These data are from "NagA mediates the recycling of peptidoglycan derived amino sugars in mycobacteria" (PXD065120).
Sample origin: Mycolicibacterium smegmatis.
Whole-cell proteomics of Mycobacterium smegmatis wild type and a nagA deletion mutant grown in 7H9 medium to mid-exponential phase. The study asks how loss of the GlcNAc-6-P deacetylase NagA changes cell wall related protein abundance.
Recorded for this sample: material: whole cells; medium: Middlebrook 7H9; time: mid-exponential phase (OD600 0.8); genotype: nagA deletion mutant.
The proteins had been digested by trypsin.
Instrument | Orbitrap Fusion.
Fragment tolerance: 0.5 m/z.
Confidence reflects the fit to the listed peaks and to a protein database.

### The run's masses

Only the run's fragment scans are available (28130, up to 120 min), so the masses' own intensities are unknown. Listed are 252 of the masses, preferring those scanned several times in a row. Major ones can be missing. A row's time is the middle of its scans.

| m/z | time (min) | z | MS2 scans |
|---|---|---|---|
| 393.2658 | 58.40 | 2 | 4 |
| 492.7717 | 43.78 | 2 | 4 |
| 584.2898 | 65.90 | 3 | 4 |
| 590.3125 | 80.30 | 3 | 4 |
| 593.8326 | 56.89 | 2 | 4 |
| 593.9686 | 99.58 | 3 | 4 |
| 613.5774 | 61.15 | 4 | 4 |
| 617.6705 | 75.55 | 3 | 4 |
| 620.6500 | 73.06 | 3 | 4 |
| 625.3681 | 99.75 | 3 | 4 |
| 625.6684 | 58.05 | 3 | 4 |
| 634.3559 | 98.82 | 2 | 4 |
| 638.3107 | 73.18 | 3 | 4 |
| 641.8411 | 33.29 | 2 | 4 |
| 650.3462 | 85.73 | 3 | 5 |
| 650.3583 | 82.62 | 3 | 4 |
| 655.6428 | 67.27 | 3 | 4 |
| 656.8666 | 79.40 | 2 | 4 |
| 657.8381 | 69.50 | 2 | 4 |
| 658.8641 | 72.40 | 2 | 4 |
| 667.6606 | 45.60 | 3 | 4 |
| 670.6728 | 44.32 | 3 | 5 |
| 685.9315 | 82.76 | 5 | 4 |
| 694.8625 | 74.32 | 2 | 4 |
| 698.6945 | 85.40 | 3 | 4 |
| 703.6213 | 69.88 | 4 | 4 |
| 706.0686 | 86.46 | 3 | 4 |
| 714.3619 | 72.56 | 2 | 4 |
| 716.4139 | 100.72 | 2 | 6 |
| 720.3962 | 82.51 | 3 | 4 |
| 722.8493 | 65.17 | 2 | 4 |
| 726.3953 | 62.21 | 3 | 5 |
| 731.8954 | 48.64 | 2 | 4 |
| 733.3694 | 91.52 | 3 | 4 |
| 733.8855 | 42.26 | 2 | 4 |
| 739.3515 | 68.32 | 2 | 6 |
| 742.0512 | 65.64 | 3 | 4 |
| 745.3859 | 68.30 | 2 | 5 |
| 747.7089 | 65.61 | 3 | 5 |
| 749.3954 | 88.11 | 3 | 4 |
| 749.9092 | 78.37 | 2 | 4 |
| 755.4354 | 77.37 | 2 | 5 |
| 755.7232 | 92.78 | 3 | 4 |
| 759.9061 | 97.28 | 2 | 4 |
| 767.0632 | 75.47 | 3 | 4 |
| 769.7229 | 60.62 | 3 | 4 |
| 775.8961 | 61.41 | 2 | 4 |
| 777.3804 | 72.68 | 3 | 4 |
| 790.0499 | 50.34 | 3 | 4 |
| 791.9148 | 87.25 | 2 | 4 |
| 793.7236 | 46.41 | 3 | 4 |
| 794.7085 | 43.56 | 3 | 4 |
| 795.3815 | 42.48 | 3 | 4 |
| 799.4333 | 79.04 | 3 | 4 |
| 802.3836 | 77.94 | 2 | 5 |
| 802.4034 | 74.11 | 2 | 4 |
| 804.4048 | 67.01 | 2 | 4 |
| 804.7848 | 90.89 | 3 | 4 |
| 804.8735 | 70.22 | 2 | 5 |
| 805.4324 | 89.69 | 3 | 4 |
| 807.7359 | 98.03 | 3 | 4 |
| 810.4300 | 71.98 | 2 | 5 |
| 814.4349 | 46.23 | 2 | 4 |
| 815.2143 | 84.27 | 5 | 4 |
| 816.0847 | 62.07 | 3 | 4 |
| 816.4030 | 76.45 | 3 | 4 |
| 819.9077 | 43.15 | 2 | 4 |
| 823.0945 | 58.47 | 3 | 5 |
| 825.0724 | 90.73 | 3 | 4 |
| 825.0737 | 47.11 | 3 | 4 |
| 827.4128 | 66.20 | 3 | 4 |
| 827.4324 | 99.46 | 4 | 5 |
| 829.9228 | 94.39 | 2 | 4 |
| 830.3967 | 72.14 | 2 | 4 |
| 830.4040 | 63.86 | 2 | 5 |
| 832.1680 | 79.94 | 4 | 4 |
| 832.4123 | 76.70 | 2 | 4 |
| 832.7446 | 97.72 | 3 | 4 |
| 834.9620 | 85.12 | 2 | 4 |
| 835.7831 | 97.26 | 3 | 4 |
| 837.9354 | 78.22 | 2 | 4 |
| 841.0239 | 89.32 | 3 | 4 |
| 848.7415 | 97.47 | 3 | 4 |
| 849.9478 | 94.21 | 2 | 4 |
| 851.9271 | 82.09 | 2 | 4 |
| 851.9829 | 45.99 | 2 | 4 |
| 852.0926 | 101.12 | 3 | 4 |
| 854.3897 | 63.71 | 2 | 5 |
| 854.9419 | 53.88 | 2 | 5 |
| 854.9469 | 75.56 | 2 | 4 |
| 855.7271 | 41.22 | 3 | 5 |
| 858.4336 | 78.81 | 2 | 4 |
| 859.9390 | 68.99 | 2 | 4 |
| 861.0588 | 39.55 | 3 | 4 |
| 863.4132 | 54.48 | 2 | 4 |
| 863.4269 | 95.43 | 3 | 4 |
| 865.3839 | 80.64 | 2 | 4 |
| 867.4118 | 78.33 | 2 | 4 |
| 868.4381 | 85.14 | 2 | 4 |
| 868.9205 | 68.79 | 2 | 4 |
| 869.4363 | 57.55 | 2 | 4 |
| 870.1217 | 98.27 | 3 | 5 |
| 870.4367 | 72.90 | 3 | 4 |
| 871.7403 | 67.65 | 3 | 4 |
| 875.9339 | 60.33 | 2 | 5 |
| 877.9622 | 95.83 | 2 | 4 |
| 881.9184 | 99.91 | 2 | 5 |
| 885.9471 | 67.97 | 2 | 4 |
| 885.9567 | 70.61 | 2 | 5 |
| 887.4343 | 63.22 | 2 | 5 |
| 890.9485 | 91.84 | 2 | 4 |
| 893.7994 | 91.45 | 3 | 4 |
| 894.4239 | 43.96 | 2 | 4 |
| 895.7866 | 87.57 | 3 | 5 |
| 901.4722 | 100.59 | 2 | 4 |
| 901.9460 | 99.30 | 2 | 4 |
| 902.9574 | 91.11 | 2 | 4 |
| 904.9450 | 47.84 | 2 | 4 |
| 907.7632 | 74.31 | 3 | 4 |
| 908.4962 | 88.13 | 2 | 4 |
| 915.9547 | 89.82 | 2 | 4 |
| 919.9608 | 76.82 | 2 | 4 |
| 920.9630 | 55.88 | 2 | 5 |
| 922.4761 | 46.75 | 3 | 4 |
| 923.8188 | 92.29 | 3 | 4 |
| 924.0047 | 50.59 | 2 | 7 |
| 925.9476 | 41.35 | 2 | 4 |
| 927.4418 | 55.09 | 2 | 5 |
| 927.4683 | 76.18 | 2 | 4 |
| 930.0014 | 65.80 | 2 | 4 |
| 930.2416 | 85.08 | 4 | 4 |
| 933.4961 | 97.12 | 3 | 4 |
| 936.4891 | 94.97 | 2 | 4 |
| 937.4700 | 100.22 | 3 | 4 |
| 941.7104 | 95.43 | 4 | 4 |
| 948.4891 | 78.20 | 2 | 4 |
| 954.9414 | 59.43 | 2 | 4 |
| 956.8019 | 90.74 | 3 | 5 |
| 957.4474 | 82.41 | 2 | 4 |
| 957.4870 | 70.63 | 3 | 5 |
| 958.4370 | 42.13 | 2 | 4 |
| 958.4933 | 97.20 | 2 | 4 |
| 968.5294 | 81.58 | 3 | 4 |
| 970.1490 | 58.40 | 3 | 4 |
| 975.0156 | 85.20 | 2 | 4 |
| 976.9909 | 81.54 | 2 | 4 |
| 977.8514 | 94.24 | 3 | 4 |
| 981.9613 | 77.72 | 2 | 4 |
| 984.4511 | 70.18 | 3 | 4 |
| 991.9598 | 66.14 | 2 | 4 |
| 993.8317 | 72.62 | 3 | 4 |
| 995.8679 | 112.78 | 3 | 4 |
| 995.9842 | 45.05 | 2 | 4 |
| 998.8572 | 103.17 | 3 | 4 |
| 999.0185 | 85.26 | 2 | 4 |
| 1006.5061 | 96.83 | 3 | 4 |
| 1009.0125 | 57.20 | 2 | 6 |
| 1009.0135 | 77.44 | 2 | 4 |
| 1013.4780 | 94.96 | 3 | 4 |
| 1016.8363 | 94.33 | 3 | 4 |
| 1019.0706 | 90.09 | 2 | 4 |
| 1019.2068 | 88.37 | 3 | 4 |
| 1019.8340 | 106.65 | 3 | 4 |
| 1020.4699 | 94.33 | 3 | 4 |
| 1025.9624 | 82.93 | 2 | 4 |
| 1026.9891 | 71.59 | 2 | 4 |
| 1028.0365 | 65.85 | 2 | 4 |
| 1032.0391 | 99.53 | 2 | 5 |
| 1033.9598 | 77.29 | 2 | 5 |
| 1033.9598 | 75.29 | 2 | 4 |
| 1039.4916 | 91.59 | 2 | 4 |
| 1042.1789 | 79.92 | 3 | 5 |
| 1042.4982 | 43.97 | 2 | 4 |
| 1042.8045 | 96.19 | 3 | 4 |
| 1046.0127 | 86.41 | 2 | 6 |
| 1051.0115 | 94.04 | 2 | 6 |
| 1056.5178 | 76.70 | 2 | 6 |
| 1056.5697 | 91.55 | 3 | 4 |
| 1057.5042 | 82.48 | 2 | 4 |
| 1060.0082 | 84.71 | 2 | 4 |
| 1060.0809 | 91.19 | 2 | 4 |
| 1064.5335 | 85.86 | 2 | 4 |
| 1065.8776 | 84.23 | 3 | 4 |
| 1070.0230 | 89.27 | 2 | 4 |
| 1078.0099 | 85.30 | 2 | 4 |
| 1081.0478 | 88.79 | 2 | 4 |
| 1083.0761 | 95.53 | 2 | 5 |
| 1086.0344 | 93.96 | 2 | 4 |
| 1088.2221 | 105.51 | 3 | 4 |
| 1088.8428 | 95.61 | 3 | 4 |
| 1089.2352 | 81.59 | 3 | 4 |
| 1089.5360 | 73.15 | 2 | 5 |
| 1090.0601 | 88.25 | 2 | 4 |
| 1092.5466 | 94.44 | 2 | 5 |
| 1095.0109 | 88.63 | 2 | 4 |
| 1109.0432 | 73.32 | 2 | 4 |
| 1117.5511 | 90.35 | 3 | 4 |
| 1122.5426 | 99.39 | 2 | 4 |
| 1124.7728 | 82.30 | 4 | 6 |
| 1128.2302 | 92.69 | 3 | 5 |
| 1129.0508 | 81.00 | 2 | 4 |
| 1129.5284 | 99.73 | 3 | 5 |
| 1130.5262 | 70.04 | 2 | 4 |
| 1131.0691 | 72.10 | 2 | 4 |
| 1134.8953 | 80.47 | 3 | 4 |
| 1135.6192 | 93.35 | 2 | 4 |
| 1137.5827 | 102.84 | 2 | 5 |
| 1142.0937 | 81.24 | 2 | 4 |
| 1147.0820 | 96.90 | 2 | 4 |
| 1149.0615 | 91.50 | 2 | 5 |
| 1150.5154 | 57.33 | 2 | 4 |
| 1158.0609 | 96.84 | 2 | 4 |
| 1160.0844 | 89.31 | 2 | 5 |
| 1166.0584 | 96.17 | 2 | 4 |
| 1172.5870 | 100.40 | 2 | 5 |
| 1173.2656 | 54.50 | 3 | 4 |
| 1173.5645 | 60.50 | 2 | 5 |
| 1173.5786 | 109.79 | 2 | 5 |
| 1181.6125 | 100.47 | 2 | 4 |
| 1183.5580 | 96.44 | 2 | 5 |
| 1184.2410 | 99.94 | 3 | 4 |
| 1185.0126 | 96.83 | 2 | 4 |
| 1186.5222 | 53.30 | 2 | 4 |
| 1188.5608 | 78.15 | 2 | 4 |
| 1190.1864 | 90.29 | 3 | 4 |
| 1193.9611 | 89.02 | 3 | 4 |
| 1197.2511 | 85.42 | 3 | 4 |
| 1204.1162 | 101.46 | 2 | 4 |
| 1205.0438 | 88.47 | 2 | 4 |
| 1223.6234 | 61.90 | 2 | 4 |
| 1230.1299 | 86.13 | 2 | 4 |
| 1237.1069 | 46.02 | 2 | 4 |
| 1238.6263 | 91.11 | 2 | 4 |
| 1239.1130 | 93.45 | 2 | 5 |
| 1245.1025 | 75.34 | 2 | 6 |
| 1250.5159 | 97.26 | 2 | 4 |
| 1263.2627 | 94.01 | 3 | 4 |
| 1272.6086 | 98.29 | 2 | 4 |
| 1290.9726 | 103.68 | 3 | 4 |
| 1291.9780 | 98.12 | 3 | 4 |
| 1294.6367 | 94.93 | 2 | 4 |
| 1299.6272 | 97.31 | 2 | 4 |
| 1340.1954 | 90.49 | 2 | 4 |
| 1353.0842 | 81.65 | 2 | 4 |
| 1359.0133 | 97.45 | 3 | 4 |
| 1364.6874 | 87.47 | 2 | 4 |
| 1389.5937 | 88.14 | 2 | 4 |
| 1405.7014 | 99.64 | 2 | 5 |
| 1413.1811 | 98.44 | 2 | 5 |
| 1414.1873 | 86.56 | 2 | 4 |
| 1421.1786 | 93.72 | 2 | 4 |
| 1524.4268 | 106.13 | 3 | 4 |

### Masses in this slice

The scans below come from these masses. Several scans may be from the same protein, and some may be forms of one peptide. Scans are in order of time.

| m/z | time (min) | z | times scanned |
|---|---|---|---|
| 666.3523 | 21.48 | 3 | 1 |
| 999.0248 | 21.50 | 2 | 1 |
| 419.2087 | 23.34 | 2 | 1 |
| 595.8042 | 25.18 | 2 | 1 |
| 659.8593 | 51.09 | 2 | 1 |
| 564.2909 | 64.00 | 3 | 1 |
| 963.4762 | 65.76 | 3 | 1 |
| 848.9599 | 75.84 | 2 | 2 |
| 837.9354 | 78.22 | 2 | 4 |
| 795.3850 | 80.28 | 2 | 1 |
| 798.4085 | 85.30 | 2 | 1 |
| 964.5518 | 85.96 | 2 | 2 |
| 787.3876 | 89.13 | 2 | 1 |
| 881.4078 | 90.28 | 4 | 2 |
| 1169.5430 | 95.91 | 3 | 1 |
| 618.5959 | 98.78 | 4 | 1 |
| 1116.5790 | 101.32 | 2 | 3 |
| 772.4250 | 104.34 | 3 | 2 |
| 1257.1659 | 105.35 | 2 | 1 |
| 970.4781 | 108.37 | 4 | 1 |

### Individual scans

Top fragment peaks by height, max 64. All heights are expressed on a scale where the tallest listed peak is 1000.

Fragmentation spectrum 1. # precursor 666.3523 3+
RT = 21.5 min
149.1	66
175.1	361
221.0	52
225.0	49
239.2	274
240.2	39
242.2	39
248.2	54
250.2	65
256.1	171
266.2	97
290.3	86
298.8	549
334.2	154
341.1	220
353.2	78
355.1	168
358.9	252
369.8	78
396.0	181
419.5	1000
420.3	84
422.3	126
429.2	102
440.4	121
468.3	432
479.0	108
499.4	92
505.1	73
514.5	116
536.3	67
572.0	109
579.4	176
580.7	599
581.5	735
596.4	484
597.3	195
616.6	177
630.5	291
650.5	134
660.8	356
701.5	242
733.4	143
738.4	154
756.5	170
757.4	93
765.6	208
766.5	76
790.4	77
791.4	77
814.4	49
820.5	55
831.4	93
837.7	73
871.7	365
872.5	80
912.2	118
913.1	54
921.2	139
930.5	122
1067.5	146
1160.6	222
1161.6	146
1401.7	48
Sequence: VRPDQHGPSADVAAPPARR
Conf.: secure, 99%
Peak labels: {"419.5": "y(8)++", "580.7": "b(11)++", "298.8": "b(5)++ or y(5)++", "596.4": "y(5)+ or b(5)+", "468.3": "b(4)+", "871.7": "y(17)++", "175.1": "y(1)+", "630.5": "b(12)++", "239.2": "b(2)-NH3+", "701.5": "y(14)++ or b(14)++", "1160.6": "b(11)+", "765.6": "y(15)++", "396.0": "b(7)++", "579.4": "y(5)-NH3+ or b(5)-NH3+", "256.1": "b(2)+", "756.5": "y(15)-H2O++", "738.4": "y(7)+", "334.2": "y(6)++", "1161.6": "b(11)+ 13C", "733.4": "b(6)+", "422.3": "y(13)+++", "912.2": "b(18)++", "499.4": "y(4)+", "369.8": "y(7)++", "353.2": "b(3)+", "790.4": "b(7)+", "837.7": "y(8)+", "250.2": "y(4)++", "820.5": "y(8)-NH3+"}

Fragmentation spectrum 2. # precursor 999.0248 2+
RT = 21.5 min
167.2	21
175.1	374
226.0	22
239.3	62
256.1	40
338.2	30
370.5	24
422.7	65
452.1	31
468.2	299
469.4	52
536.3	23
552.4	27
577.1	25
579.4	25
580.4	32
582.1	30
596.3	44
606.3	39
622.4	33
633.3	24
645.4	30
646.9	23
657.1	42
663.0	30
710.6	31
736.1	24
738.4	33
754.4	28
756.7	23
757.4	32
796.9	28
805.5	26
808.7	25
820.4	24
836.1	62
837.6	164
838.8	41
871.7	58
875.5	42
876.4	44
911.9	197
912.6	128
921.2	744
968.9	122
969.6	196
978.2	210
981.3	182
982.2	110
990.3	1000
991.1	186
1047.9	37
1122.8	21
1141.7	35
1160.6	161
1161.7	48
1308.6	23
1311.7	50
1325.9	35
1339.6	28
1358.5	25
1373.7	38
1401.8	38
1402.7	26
Same neutral mass as scan 1, in a different charge state and at about the same time. The peaks in common include scan 1's b(2)+, b(4)+, b(11)+, b(18)++, y(1)+, y(7)+ and y(8)+.
Sequence: VRPDQHGPSADVAAPPARR
Conf.: probable, 90%
Peak labels: {"990.3": "parent-H2O++", "175.1": "y(1)+", "468.2": "b(4)+", "911.9": "b(18)++", "837.6": "y(8)+", "1160.6": "b(11)+", "239.3": "b(2)-NH3+", "469.4": "b(4)+ 13C", "1161.7": "b(11)+ 13C", "838.8": "y(8)+ 13C", "256.1": "b(2)+", "1373.7": "a(14)+", "738.4": "y(7)+", "820.4": "y(8)-NH3+"}

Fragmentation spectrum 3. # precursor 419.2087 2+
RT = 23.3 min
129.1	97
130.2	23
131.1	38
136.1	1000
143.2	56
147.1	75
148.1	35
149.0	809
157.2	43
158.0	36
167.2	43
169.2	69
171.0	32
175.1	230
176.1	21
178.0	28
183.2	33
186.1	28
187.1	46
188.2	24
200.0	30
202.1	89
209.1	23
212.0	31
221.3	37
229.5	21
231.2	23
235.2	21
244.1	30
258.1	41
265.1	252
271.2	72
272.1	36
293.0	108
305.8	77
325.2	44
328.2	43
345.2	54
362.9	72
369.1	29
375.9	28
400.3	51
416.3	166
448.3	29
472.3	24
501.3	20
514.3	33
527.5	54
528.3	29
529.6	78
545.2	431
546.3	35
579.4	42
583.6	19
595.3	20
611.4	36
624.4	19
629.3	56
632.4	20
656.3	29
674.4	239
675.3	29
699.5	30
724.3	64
Sequence: YEEAGIR
Conf.: secure, 99%
Peak labels: {"545.2": "y(5)+", "265.1": "a(2)+", "674.4": "y(6)+", "175.1": "y(1)+", "416.3": "y(4)+", "293.0": "b(2)+", "271.2": "y(2)-NH3+", "345.2": "y(3)+", "328.2": "y(3)-NH3+", "546.3": "y(5)+ 13C", "656.3": "y(6)-H2O+", "675.3": "y(6)+ 13C"}

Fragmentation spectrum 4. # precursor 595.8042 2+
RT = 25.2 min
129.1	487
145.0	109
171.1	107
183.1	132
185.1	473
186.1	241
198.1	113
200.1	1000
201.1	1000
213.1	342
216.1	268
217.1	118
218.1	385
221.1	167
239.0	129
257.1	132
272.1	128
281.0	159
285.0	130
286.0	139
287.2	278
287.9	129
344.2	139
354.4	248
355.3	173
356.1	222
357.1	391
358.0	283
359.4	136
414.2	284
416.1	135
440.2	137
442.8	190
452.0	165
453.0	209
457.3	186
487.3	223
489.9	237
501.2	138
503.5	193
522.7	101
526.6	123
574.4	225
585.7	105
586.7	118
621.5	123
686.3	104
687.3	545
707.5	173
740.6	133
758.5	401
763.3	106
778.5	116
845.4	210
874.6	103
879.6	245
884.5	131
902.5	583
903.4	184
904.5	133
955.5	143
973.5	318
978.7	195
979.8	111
Sequence: KSAEASLASGAQA
Conf.: secure, 99%
Peak labels: {"200.1": "y(2)-H2O+", "902.5": "b(10)+", "687.3": "b(7)+", "758.5": "b(8)+", "218.1": "y(2)+", "973.5": "b(11)+", "287.2": "b(3)+", "216.1": "b(2)+", "845.4": "b(9)+", "903.4": "b(10)+ 13C", "955.5": "b(11)-H2O+", "416.1": "b(4)+ or y(5)-NH3+", "884.5": "b(10)-H2O+", "272.1": "y(3)-NH3+", "586.7": "parent-H2O++", "198.1": "b(2)-H2O+"}

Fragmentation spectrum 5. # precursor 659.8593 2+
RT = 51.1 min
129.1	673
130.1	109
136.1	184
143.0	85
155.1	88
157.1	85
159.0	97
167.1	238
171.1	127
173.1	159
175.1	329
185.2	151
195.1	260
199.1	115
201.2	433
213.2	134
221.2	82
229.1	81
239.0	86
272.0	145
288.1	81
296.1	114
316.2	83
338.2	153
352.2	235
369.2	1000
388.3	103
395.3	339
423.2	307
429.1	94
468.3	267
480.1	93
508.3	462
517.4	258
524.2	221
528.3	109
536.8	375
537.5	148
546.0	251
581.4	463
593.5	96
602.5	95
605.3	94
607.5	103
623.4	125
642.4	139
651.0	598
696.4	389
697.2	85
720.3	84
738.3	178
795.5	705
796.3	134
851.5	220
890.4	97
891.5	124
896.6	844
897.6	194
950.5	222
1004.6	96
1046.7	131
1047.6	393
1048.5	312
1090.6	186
Sequence: DLGHTVDLVPPR
Conf.: secure, 99%
Peak labels: {"369.2": "y(3)+", "896.6": "y(8)+", "795.5": "y(7)+", "651.0": "parent-H2O++", "581.4": "y(5)+", "201.2": "a(2)+", "1047.6": "b(10)+", "696.4": "y(6)+", "395.3": "a(4)+", "175.1": "y(1)+", "1048.5": "b(10)+ 13C", "423.2": "b(4)+", "468.3": "y(4)+", "517.4": "y(9)++", "546.0": "y(10)++", "352.2": "y(3)-NH3+", "950.5": "b(9)+", "524.2": "b(5)+", "851.5": "b(8)+", "897.6": "y(8)+ 13C", "1090.6": "y(10)+", "738.3": "b(7)+", "623.4": "b(6)+", "602.5": "y(11)++", "605.3": "b(6)-H2O+", "697.2": "y(6)+ 13C", "157.1": "y(1)-H2O+", "720.3": "b(7)-H2O+", "229.1": "b(2)+"}

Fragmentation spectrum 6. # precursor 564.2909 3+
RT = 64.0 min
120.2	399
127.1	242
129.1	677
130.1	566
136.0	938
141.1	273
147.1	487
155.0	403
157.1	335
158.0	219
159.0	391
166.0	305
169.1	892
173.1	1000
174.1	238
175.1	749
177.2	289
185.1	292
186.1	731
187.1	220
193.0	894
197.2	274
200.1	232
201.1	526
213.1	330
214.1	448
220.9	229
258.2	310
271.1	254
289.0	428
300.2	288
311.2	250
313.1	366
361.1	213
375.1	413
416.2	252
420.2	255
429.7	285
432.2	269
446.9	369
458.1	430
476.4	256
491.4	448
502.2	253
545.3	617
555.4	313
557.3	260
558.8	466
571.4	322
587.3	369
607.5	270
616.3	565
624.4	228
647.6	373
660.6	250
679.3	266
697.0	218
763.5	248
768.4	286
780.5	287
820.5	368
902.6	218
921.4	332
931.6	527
Sequence: NVVM(ox)PAAATGFAEQLR
Conf.: secure, 99%
Peak labels: {"175.1": "y(1)+", "186.1": "a(2)+", "545.3": "y(4)+", "616.3": "y(5)+", "214.1": "b(2)+", "120.2": "immonium F", "820.5": "y(7)+", "313.1": "b(3)+", "157.1": "y(1)-H2O+ or b(3)++", "921.4": "y(8)+", "197.2": "b(2)-NH3+", "607.5": "y(12)-H2O++", "432.2": "a(4)+", "557.3": "b(5)+", "271.1": "y(2)-NH3+", "416.2": "y(3)+", "763.5": "y(6)+"}

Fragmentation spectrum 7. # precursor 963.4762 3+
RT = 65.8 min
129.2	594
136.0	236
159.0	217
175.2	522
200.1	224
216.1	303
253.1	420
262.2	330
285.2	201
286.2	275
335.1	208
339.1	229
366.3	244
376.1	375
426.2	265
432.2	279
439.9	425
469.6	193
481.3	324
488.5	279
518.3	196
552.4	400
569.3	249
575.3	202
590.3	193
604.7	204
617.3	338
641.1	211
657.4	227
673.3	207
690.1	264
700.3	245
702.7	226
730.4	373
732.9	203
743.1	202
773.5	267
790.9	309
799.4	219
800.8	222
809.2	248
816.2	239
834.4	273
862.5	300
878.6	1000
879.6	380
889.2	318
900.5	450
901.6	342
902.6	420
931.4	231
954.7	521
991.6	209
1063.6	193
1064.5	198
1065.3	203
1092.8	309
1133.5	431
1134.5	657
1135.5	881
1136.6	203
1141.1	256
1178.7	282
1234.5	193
Sequence: DHLDAPNVNM(ox)VTC(cam)GGQATIPIVHAVSR
Conf.: secure, 99%
Peak labels: {"878.6": "y(8)+", "175.2": "y(1)+", "439.9": "y(8)++", "253.1": "b(2)+", "552.4": "b(5)+", "879.6": "y(8)+ 13C", "262.2": "y(2)+", "481.3": "b(4)+", "1092.8": "y(10)+", "862.5": "b(8)+", "834.4": "y(16)++ or a(8)+", "569.3": "y(5)+", "366.3": "b(3)+", "799.4": "b(15)++", "991.6": "y(9)+", "335.1": "y(6)++", "285.2": "y(5)++", "1063.6": "y(20)++", "469.6": "y(14)+++"}

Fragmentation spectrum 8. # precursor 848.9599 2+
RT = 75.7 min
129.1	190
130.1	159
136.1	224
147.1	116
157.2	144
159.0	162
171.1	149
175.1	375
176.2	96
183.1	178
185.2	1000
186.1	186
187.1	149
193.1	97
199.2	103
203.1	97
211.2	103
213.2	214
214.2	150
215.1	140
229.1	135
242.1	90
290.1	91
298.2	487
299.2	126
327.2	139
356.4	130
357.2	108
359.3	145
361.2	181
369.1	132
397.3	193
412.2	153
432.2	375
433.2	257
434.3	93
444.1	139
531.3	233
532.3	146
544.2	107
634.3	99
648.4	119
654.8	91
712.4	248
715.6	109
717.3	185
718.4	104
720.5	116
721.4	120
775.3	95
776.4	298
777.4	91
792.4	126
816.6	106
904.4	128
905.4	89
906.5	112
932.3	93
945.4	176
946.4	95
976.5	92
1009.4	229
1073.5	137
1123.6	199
Sequence: AIIVLNPAEPPM(ox)IM(ox)R
Conf.: secure, 99%
Peak labels: {"185.2": "b(2)+", "298.2": "b(3)+", "175.1": "y(1)+", "776.4": "y(6)+", "397.3": "b(4)+", "157.2": "a(2)+ or y(1)-H2O+", "1073.5": "y(9)+", "792.4": "b(8)+", "721.4": "b(7)+", "976.5": "y(8)+", "777.4": "y(6)+ 13C", "905.4": "y(7)+"}

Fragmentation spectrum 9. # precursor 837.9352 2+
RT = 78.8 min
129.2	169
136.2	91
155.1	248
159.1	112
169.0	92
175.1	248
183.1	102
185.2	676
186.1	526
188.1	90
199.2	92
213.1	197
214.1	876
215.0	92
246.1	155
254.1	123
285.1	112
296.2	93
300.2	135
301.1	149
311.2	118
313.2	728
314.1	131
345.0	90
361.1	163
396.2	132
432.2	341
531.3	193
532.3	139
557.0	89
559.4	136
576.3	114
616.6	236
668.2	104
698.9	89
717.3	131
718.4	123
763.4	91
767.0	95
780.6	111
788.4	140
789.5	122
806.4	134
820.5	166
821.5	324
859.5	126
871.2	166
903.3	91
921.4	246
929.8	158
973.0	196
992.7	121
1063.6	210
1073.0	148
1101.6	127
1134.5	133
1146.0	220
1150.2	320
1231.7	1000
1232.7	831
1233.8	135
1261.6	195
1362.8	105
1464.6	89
Relative to scan 6, the neutral mass is about 16.00 Da lighter. Shared peaks include scan 6's b(2)+, b(3)+, y(1)+, y(6)+, y(7)+ and y(8)+.
Sequence: NVVMPAAATGFAEQLR
Conf.: secure, 99%
Peak labels: {"1231.7": "y(12)+", "214.1": "b(2)+", "1232.7": "y(12)+ 13C", "313.2": "b(3)+", "175.1": "y(1)+", "921.4": "y(8)+", "616.6": "y(12)++ or y(5)+", "1063.6": "y(10)+", "820.5": "y(7)+", "1134.5": "y(11)+", "1362.8": "y(13)+", "296.2": "b(3)-NH3+", "763.4": "y(6)+"}

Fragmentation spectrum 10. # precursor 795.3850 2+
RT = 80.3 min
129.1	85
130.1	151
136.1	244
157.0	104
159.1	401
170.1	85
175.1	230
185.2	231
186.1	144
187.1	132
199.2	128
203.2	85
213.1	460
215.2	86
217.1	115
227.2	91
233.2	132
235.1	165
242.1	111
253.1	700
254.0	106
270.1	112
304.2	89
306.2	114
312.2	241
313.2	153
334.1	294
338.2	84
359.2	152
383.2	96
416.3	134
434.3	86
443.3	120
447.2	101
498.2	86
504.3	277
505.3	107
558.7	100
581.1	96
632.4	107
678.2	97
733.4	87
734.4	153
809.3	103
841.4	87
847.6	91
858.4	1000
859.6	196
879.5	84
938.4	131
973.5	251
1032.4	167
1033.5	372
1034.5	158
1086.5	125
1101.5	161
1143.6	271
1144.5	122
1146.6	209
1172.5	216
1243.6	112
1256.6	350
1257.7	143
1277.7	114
Sequence: WM(ox)IGIDPESEGLAR
Conf.: secure, 99%
Peak labels: {"858.4": "y(8)+", "1256.6": "y(12)+", "334.1": "b(2)+", "504.3": "b(4)+", "1143.6": "y(11)+", "973.5": "y(9)+", "175.1": "y(1)+", "1146.6": "a(10)+", "359.2": "y(3)+", "1257.7": "y(12)+ 13C", "416.3": "y(4)+", "1086.5": "y(10)+", "1144.5": "y(11)+ 13C", "306.2": "a(2)+", "505.3": "b(4)+ 13C", "632.4": "y(6)+", "157.0": "y(1)-H2O+", "447.2": "b(3)+", "841.4": "y(8)-NH3+"}

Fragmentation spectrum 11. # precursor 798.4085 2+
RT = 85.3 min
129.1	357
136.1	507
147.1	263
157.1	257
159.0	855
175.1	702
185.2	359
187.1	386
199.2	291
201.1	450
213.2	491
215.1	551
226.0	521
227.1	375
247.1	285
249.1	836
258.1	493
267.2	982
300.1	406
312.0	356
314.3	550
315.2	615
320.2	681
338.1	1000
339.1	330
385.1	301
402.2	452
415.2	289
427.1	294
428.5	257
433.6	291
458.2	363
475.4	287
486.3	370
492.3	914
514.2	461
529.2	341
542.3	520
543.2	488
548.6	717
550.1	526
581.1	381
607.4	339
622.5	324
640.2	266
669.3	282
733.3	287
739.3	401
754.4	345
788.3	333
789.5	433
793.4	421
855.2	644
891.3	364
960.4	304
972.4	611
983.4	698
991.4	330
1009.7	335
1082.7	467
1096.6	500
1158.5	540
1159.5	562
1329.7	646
Sequence: DVVAEVQTYVPGYR
Conf.: secure, 99%
Peak labels: {"338.1": "y(2)+", "492.3": "y(4)+ or y(8)++", "175.1": "y(1)+", "983.4": "y(8)+", "320.2": "y(2)-H2O+", "855.2": "y(7)+", "215.1": "b(2)+", "314.3": "b(3)+", "136.1": "immonium Y", "1082.7": "y(9)+", "514.2": "b(5)+", "789.5": "parent-H2O++", "187.1": "a(2)+", "754.4": "y(6)+", "385.1": "b(4)+", "157.1": "y(1)-H2O+", "428.5": "y(7)++"}

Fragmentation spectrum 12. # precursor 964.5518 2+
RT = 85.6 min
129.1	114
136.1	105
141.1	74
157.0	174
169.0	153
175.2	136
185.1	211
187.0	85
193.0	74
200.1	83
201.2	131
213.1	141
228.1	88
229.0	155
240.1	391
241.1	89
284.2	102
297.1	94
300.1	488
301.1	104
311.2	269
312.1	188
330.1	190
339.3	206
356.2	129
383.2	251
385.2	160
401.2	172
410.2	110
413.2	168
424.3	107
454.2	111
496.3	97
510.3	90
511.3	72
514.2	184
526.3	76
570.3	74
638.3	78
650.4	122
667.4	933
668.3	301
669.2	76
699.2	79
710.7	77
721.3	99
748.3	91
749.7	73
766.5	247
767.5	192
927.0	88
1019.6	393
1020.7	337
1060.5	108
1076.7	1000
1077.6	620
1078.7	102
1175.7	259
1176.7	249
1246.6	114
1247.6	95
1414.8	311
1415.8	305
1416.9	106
Sequence: AIDLTPAAVGPGVVPPANLR
Conf.: secure, 99%
Peak labels: {"1076.7": "y(11)+", "667.4": "y(6)+", "1077.6": "y(11)+ 13C", "300.1": "b(3)+", "1019.6": "y(10)+", "1414.8": "y(15)+", "1415.8": "y(15)+ 13C", "668.3": "y(6)+ 13C", "1175.7": "y(12)+", "766.5": "y(7)+", "185.1": "b(2)+", "514.2": "b(5)+", "157.0": "a(2)+ or y(1)-H2O+", "413.2": "b(4)+", "385.2": "a(4)+ or y(3)-NH3+", "175.2": "y(1)+", "650.4": "y(6)-NH3+", "1246.6": "y(13)+", "496.3": "b(5)-H2O+", "1247.6": "y(13)+ 13C", "748.3": "y(7)-H2O+", "510.3": "y(10)++", "570.3": "y(5)+", "749.7": "y(16)-H2O++"}

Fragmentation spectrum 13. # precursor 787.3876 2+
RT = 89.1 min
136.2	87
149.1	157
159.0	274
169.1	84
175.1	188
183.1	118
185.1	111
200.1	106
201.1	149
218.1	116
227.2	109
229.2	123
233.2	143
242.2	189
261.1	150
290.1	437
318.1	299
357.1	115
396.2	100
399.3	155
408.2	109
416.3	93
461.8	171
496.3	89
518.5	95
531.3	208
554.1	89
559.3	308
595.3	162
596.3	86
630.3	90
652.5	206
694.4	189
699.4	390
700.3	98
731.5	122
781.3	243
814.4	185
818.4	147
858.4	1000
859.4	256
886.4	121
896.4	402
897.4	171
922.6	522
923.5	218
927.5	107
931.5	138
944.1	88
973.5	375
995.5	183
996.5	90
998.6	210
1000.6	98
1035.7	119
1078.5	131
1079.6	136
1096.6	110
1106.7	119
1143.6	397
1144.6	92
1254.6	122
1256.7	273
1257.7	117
Relative to scan 10, this peptide measures about 15.99 Da lighter. Recurring here: scan 10's y(1)+, y(4)+, y(8)+, y(9)+, y(11)+ and y(12)+. Shifted by that mass: scan 10's b(2)+ to 318.1.
Sequence: WMIGIDPESEGLAR
Conf.: secure, 99%
Peak labels: {"858.4": "y(8)+", "290.1": "a(2)+", "1143.6": "y(11)+", "973.5": "y(9)+", "318.1": "b(2)+", "1256.7": "y(12)+", "859.4": "y(8)+ 13C", "694.4": "y(13)++", "175.1": "y(1)+", "399.3": "y(4)-NH3+", "1257.7": "y(12)+ 13C", "416.3": "y(4)+", "1144.6": "y(11)+ 13C"}

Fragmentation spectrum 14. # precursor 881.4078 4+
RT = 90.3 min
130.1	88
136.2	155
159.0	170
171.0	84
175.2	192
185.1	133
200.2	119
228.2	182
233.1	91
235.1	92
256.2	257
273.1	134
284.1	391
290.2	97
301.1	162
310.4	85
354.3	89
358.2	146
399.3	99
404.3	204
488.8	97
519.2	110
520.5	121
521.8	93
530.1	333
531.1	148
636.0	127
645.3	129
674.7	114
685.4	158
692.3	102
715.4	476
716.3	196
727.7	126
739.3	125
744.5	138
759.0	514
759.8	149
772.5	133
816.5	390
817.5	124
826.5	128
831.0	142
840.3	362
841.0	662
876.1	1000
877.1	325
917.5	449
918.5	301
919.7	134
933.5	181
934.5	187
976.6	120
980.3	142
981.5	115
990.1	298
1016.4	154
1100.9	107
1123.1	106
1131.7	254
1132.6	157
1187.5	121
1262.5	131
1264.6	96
Sequence: HYAM(ox)TAPDHFTVEYAINPWMDVTTPVDTQR
Conf.: secure, 99%
Peak labels: {"876.1": "b(15)++", "759.0": "b(13)++", "715.4": "y(6)+", "917.5": "y(8)+", "816.5": "y(7)+", "840.3": "b(14)++", "918.5": "y(8)+ 13C", "404.3": "y(3)+", "716.3": "y(6)+ 13C", "175.2": "y(1)+", "159.0": "immonium W", "301.1": "b(2)+", "136.2": "immonium Y", "273.1": "a(2)+", "817.5": "y(7)+ 13C", "1187.5": "b(10)+", "519.2": "b(4)+ or y(4)+"}

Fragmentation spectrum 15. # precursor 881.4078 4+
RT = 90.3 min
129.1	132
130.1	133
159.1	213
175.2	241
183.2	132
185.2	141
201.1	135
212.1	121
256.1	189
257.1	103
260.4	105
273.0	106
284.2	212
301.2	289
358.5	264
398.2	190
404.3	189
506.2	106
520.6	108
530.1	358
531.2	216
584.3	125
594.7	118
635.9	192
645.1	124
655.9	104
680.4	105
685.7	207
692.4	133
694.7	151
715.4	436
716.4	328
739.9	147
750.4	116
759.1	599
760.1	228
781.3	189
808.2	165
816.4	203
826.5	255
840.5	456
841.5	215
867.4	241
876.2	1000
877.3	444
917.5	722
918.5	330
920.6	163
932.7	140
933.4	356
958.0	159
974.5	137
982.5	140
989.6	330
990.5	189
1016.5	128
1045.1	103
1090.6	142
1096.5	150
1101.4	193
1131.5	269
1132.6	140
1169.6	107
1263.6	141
Same precursor as scan 14 and at about the same time. Shared peaks include that scan's b(13)++, b(14)++, b(15)++, y(1)+, y(3)+, y(6)+, y(7)+ and y(8)+.
Sequence: HYAM(ox)TAPDHFTVEYAINPWMDVTTPVDTQR
Conf.: secure, 99%
Peak labels: {"876.2": "b(15)++", "917.5": "y(8)+", "759.1": "b(13)++", "840.5": "b(14)++", "715.4": "y(6)+", "918.5": "y(8)+ 13C", "989.6": "b(17)++", "301.2": "b(2)+", "1131.5": "y(10)+", "175.2": "y(1)+", "159.1": "immonium W", "816.4": "y(7)+", "404.3": "y(3)+", "1132.6": "y(10)+ 13C", "932.7": "b(16)++", "1016.5": "y(9)+", "260.4": "y(4)++ or b(4)++"}

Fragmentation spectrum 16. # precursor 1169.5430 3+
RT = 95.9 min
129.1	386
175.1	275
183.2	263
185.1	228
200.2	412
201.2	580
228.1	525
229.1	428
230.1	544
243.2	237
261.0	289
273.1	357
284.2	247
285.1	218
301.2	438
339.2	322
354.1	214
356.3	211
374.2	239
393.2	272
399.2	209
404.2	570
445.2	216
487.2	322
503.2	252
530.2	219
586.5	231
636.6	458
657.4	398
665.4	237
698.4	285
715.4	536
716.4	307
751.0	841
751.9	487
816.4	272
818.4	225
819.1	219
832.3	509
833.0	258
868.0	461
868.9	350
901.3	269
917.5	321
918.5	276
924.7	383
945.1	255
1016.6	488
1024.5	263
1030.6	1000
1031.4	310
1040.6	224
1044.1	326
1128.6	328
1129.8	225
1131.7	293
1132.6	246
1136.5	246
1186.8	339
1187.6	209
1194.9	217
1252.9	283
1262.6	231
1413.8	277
Against scan 14, this peptide measures about 15.99 Da lighter. The peaks in common include scan 14's b(2)+, y(1)+, y(3)+, y(6)+, y(7)+ and y(8)+. Shifted by that mass, divided by the ion's charge: that scan's b(13)++ to 751.0, b(14)++ to 832.3, b(15)++ to 868.0.
Sequence: HYAMTAPDHFTVEYAINPWMDVTTPVDTQR
Conf.: secure, 99%
Peak labels: {"751.0": "b(13)++", "404.2": "y(3)+", "715.4": "y(6)+", "832.3": "b(14)++", "1016.6": "y(9)+", "868.0": "b(15)++", "301.2": "b(2)+", "657.4": "b(6)-H2O+", "924.7": "b(16)++", "273.1": "a(2)+", "917.5": "y(8)+", "716.4": "y(6)+ 13C", "1131.7": "y(10)+", "698.4": "y(6)-NH3+", "175.1": "y(1)+", "816.4": "y(7)+", "1024.5": "b(9)+", "945.1": "y(24)+++", "503.2": "b(4)+", "1132.6": "y(10)+ 13C", "1262.6": "y(11)+", "586.5": "b(10)++", "354.1": "b(3)-H2O+"}

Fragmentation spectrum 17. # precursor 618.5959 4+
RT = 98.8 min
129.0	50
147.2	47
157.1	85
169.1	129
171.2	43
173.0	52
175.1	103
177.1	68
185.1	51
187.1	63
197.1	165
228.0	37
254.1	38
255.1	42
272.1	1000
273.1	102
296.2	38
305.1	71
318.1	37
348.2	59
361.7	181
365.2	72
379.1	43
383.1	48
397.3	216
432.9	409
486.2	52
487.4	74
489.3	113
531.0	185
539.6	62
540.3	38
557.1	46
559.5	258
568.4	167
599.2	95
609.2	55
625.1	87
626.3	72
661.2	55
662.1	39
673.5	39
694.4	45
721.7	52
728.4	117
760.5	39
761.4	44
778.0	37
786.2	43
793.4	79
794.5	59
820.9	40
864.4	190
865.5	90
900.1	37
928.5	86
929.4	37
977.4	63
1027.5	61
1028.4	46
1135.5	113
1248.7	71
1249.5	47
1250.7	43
Sequence: RAHDEIAAITGLPVVSLELVDPR
Conf.: secure, 99%
Peak labels: {"272.1": "y(2)+", "432.9": "b(8)++", "559.5": "b(11)-H2O++", "397.3": "b(7)++", "864.4": "b(8)+", "361.7": "b(6)++", "568.4": "b(11)++", "728.4": "y(6)+", "489.3": "b(9)++", "1135.5": "b(11)+", "175.1": "y(1)+", "599.2": "y(5)+", "865.5": "b(8)+ 13C", "625.1": "b(12)++ or b(18)+++", "928.5": "y(8)+", "157.1": "y(1)-H2O+", "793.4": "b(7)+", "365.2": "b(3)+", "305.1": "b(5)++", "1248.7": "b(12)+", "977.4": "b(9)+", "1027.5": "y(9)+", "348.2": "b(3)-NH3+", "609.2": "b(5)+", "486.2": "y(4)+", "129.0": "a(1)+", "1028.4": "y(9)+ 13C", "694.4": "a(6)+", "255.1": "y(2)-NH3+", "673.5": "b(13)++", "254.1": "y(2)-H2O+", "929.4": "y(8)+ 13C", "228.0": "b(2)+"}

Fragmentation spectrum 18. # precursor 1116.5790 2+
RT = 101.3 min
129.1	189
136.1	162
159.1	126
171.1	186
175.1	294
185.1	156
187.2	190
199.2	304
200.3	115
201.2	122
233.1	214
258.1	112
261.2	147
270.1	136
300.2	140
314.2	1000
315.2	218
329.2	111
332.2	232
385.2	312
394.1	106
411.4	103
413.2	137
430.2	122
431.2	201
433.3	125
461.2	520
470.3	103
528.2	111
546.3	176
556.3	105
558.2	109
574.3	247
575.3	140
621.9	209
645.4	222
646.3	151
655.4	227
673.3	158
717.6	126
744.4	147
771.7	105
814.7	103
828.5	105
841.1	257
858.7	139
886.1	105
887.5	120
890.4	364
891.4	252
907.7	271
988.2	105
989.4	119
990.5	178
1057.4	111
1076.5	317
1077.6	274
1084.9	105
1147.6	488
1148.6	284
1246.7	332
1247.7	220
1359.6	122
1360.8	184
Sequence: VVDVPYAEIVASVSSASAGPGTR
Conf.: secure, 99%
Peak labels: {"314.2": "b(3)+", "1147.6": "y(13)+", "890.4": "y(10)+", "1246.7": "y(14)+", "1076.5": "y(12)+", "385.2": "a(4)+", "199.2": "b(2)+", "175.1": "y(1)+", "1148.6": "y(13)+ 13C", "1077.6": "y(12)+ 13C", "891.4": "y(10)+ 13C", "574.3": "y(13)++", "655.4": "b(6)-H2O+", "645.4": "y(7)+", "1247.7": "y(14)+ 13C", "136.1": "immonium Y", "673.3": "b(6)+", "744.4": "b(7)+", "413.2": "b(4)+ or y(4)-NH3+", "430.2": "y(4)+", "1359.6": "y(15)+", "989.4": "y(11)+", "558.2": "y(6)+", "470.3": "y(5)-NH3+"}

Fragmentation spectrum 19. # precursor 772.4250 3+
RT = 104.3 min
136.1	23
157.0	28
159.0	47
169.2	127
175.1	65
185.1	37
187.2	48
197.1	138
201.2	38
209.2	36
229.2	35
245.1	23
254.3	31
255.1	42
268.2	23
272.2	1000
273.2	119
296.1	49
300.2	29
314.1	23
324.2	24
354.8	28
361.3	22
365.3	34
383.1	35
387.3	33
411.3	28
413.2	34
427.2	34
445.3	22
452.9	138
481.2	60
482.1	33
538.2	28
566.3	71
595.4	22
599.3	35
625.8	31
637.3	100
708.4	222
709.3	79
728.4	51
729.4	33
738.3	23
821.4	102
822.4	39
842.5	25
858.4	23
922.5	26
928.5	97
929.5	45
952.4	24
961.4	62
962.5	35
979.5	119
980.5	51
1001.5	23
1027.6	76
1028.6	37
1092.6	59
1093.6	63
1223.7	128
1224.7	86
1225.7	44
Relative to scan 17, the neutral mass is about 156.10 Da lighter. The peaks in common include scan 17's y(1)+, y(2)+, y(5)+, y(6)+, y(8)+ and y(9)+. Moved by the same mass: scan 17's b(3)+ to 209.2 (b(2)+ here), b(7)+ to 637.3 (b(6)+ here), b(8)+ to 708.4 (b(7)+ here), b(9)+ to 821.4 (b(8)+ here), b(11)+ to 979.5 (b(10)+ here).
Sequence: AHDEIAAITGLPVVSLELVDPR
Conf.: secure, 99%
Peak labels: {"272.2": "y(2)+", "708.4": "b(7)+", "452.9": "b(9)-H2O++", "1223.7": "y(11)+", "979.5": "b(10)+", "821.4": "b(8)+", "637.3": "b(6)+", "928.5": "y(8)+", "1224.7": "y(11)+ 13C", "709.3": "b(7)+ 13C", "1027.6": "y(9)+", "566.3": "b(5)+", "175.1": "y(1)+", "961.4": "b(10)-H2O+", "1092.6": "b(11)+", "728.4": "y(6)+", "980.5": "b(10)+ 13C", "296.1": "a(3)+", "929.5": "y(8)+ 13C", "822.4": "b(8)+ 13C", "1028.6": "y(9)+ 13C", "209.2": "b(2)+", "962.5": "b(10)-H2O+ 13C", "599.3": "y(5)+", "387.3": "y(3)+", "300.2": "y(5)++", "922.5": "b(9)+", "324.2": "b(3)+", "595.4": "b(12)++"}

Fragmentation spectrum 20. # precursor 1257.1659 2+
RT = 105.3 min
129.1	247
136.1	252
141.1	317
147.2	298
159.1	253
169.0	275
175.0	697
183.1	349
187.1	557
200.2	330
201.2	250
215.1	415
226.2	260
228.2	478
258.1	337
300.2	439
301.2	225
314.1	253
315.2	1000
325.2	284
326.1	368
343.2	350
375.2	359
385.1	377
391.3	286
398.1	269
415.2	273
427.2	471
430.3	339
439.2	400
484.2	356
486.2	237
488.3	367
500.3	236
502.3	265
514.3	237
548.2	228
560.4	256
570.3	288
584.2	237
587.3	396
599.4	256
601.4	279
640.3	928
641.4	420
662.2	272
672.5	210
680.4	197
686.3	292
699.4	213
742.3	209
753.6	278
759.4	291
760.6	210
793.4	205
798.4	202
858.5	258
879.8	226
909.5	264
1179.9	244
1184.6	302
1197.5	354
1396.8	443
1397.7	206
Sequence: TIVFSGVAGGLDPDLNVGDVIVAER
Conf.: probable, 90%
Peak labels: {"175.0": "y(1)+", "187.1": "a(2)+", "1396.8": "y(13)+", "215.1": "b(2)+", "587.3": "y(5)+", "375.2": "y(3)+", "1184.6": "y(11)+", "686.3": "y(6)+ or b(7)-H2O+", "570.3": "y(5)-NH3+", "858.5": "y(8)+", "314.1": "b(3)+", "548.2": "b(5)+", "699.4": "y(13)++", "1397.7": "y(13)+ 13C"}

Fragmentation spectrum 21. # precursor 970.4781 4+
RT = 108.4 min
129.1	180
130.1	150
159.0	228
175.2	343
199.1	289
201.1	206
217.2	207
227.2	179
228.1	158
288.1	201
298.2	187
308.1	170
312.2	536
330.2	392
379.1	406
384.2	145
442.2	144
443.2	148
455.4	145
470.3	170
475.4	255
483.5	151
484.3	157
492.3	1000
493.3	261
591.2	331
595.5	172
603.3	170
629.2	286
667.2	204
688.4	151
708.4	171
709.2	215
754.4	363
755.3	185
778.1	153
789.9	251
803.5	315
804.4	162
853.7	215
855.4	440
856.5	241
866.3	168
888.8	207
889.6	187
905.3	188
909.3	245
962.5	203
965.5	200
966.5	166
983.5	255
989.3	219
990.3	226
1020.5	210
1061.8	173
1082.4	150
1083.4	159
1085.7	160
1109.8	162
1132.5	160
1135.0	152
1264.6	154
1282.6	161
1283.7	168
Compared with scan 11, the neutral mass is about 2283.08 Da heavier. The peaks in common include scan 11's y(1)+, y(6)+, y(7)+ and y(8)+.
Sequence: DTIFC(cam)AIPEGADHDAITQSIKDVVAEVQTYVPGYR
Conf.: probable, 90%
Peak labels: {"492.3": "y(4)+", "312.2": "b(3)-H2O+", "855.4": "y(7)+", "330.2": "b(3)+", "754.4": "y(6)+", "175.2": "y(1)+", "591.2": "y(5)+", "803.5": "b(7)-H2O+", "199.1": "b(2)-H2O+", "493.3": "y(4)+ 13C", "983.5": "y(8)+", "856.5": "y(7)+ 13C", "1020.5": "y(28)+++", "217.2": "b(2)+", "962.5": "y(17)++", "965.5": "y(8)-H2O+", "755.3": "y(6)+ 13C", "708.4": "b(6)+", "804.4": "b(7)-H2O+ 13C", "1282.6": "y(11)+", "1264.6": "y(11)-H2O+"}

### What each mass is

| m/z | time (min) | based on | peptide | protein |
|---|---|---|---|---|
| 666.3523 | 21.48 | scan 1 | VRPDQHGPSADVAAPPARR | Amidinotransferase (I7FY62) |
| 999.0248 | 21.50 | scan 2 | VRPDQHGPSADVAAPPARR | Amidinotransferase (I7FY62) |
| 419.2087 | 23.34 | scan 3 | YEEAGIR | mhpF |
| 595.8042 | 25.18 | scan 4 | KSAEASLASGAQA | mhpF |
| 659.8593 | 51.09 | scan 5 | DLGHTVDLVPPR | Amidinotransferase (I7FY62) |
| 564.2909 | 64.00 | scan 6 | NVVM(ox)PAAATGFAEQLR | Amidinotransferase (I7FY62) |
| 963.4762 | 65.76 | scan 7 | DHLDAPNVNM(ox)VTC(cam)GGQATIPIVHAVSR | mhpF |
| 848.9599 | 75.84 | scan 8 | AIIVLNPAEPPM(ox)IM(ox)R | mhpF |
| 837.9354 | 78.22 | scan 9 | NVVMPAAATGFAEQLR | Amidinotransferase (I7FY62) |
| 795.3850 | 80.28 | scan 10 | WM(ox)IGIDPESEGLAR | mhpF |
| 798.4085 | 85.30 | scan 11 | DVVAEVQTYVPGYR | mhpF |
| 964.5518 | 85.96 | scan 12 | AIDLTPAAVGPGVVPPANLR | mhpF |
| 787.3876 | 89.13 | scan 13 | WMIGIDPESEGLAR | mhpF |
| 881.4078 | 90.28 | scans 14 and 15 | HYAM(ox)TAPDHFTVEYAINPWMDVTTPVDTQR | Amidinotransferase (I7FY62) |
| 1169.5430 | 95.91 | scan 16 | HYAMTAPDHFTVEYAINPWMDVTTPVDTQR | Amidinotransferase (I7FY62) |
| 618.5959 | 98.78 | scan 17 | RAHDEIAAITGLPVVSLELVDPR | Amidinotransferase (I7FY62) |
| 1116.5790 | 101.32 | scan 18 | VVDVPYAEIVASVSSASAGPGTR | mhpF |
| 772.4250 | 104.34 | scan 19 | AHDEIAAITGLPVVSLELVDPR | Amidinotransferase (I7FY62) |
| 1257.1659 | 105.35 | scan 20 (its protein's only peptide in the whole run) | TIVFSGVAGGLDPDLNVGDVIVAER | mtnN (rests on one peptide) |
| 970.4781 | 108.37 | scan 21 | DTIFC(cam)AIPEGADHDAITQSIKDVVAEVQTYVPGYR | mhpF |

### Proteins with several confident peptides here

- Scans 1, 2, 5, 6, 9, 14, 15, 16, 17 and 19: 6 peptides of Amidinotransferase (MSMEI_1379, I7FY62). These scans cover residues 22-40, 45-74, 88-99, 178-200 and 259-274 of its 304 residues.
- Scans 3, 4, 7, 8, 10, 11, 12, 13, 18 and 21: 9 peptides of Acetaldehyde dehydrogenase 2 (mhpF, A0R4S7). These scans cover residues 33-46, 88-164, 189-238 and 295-307 of its 307 residues.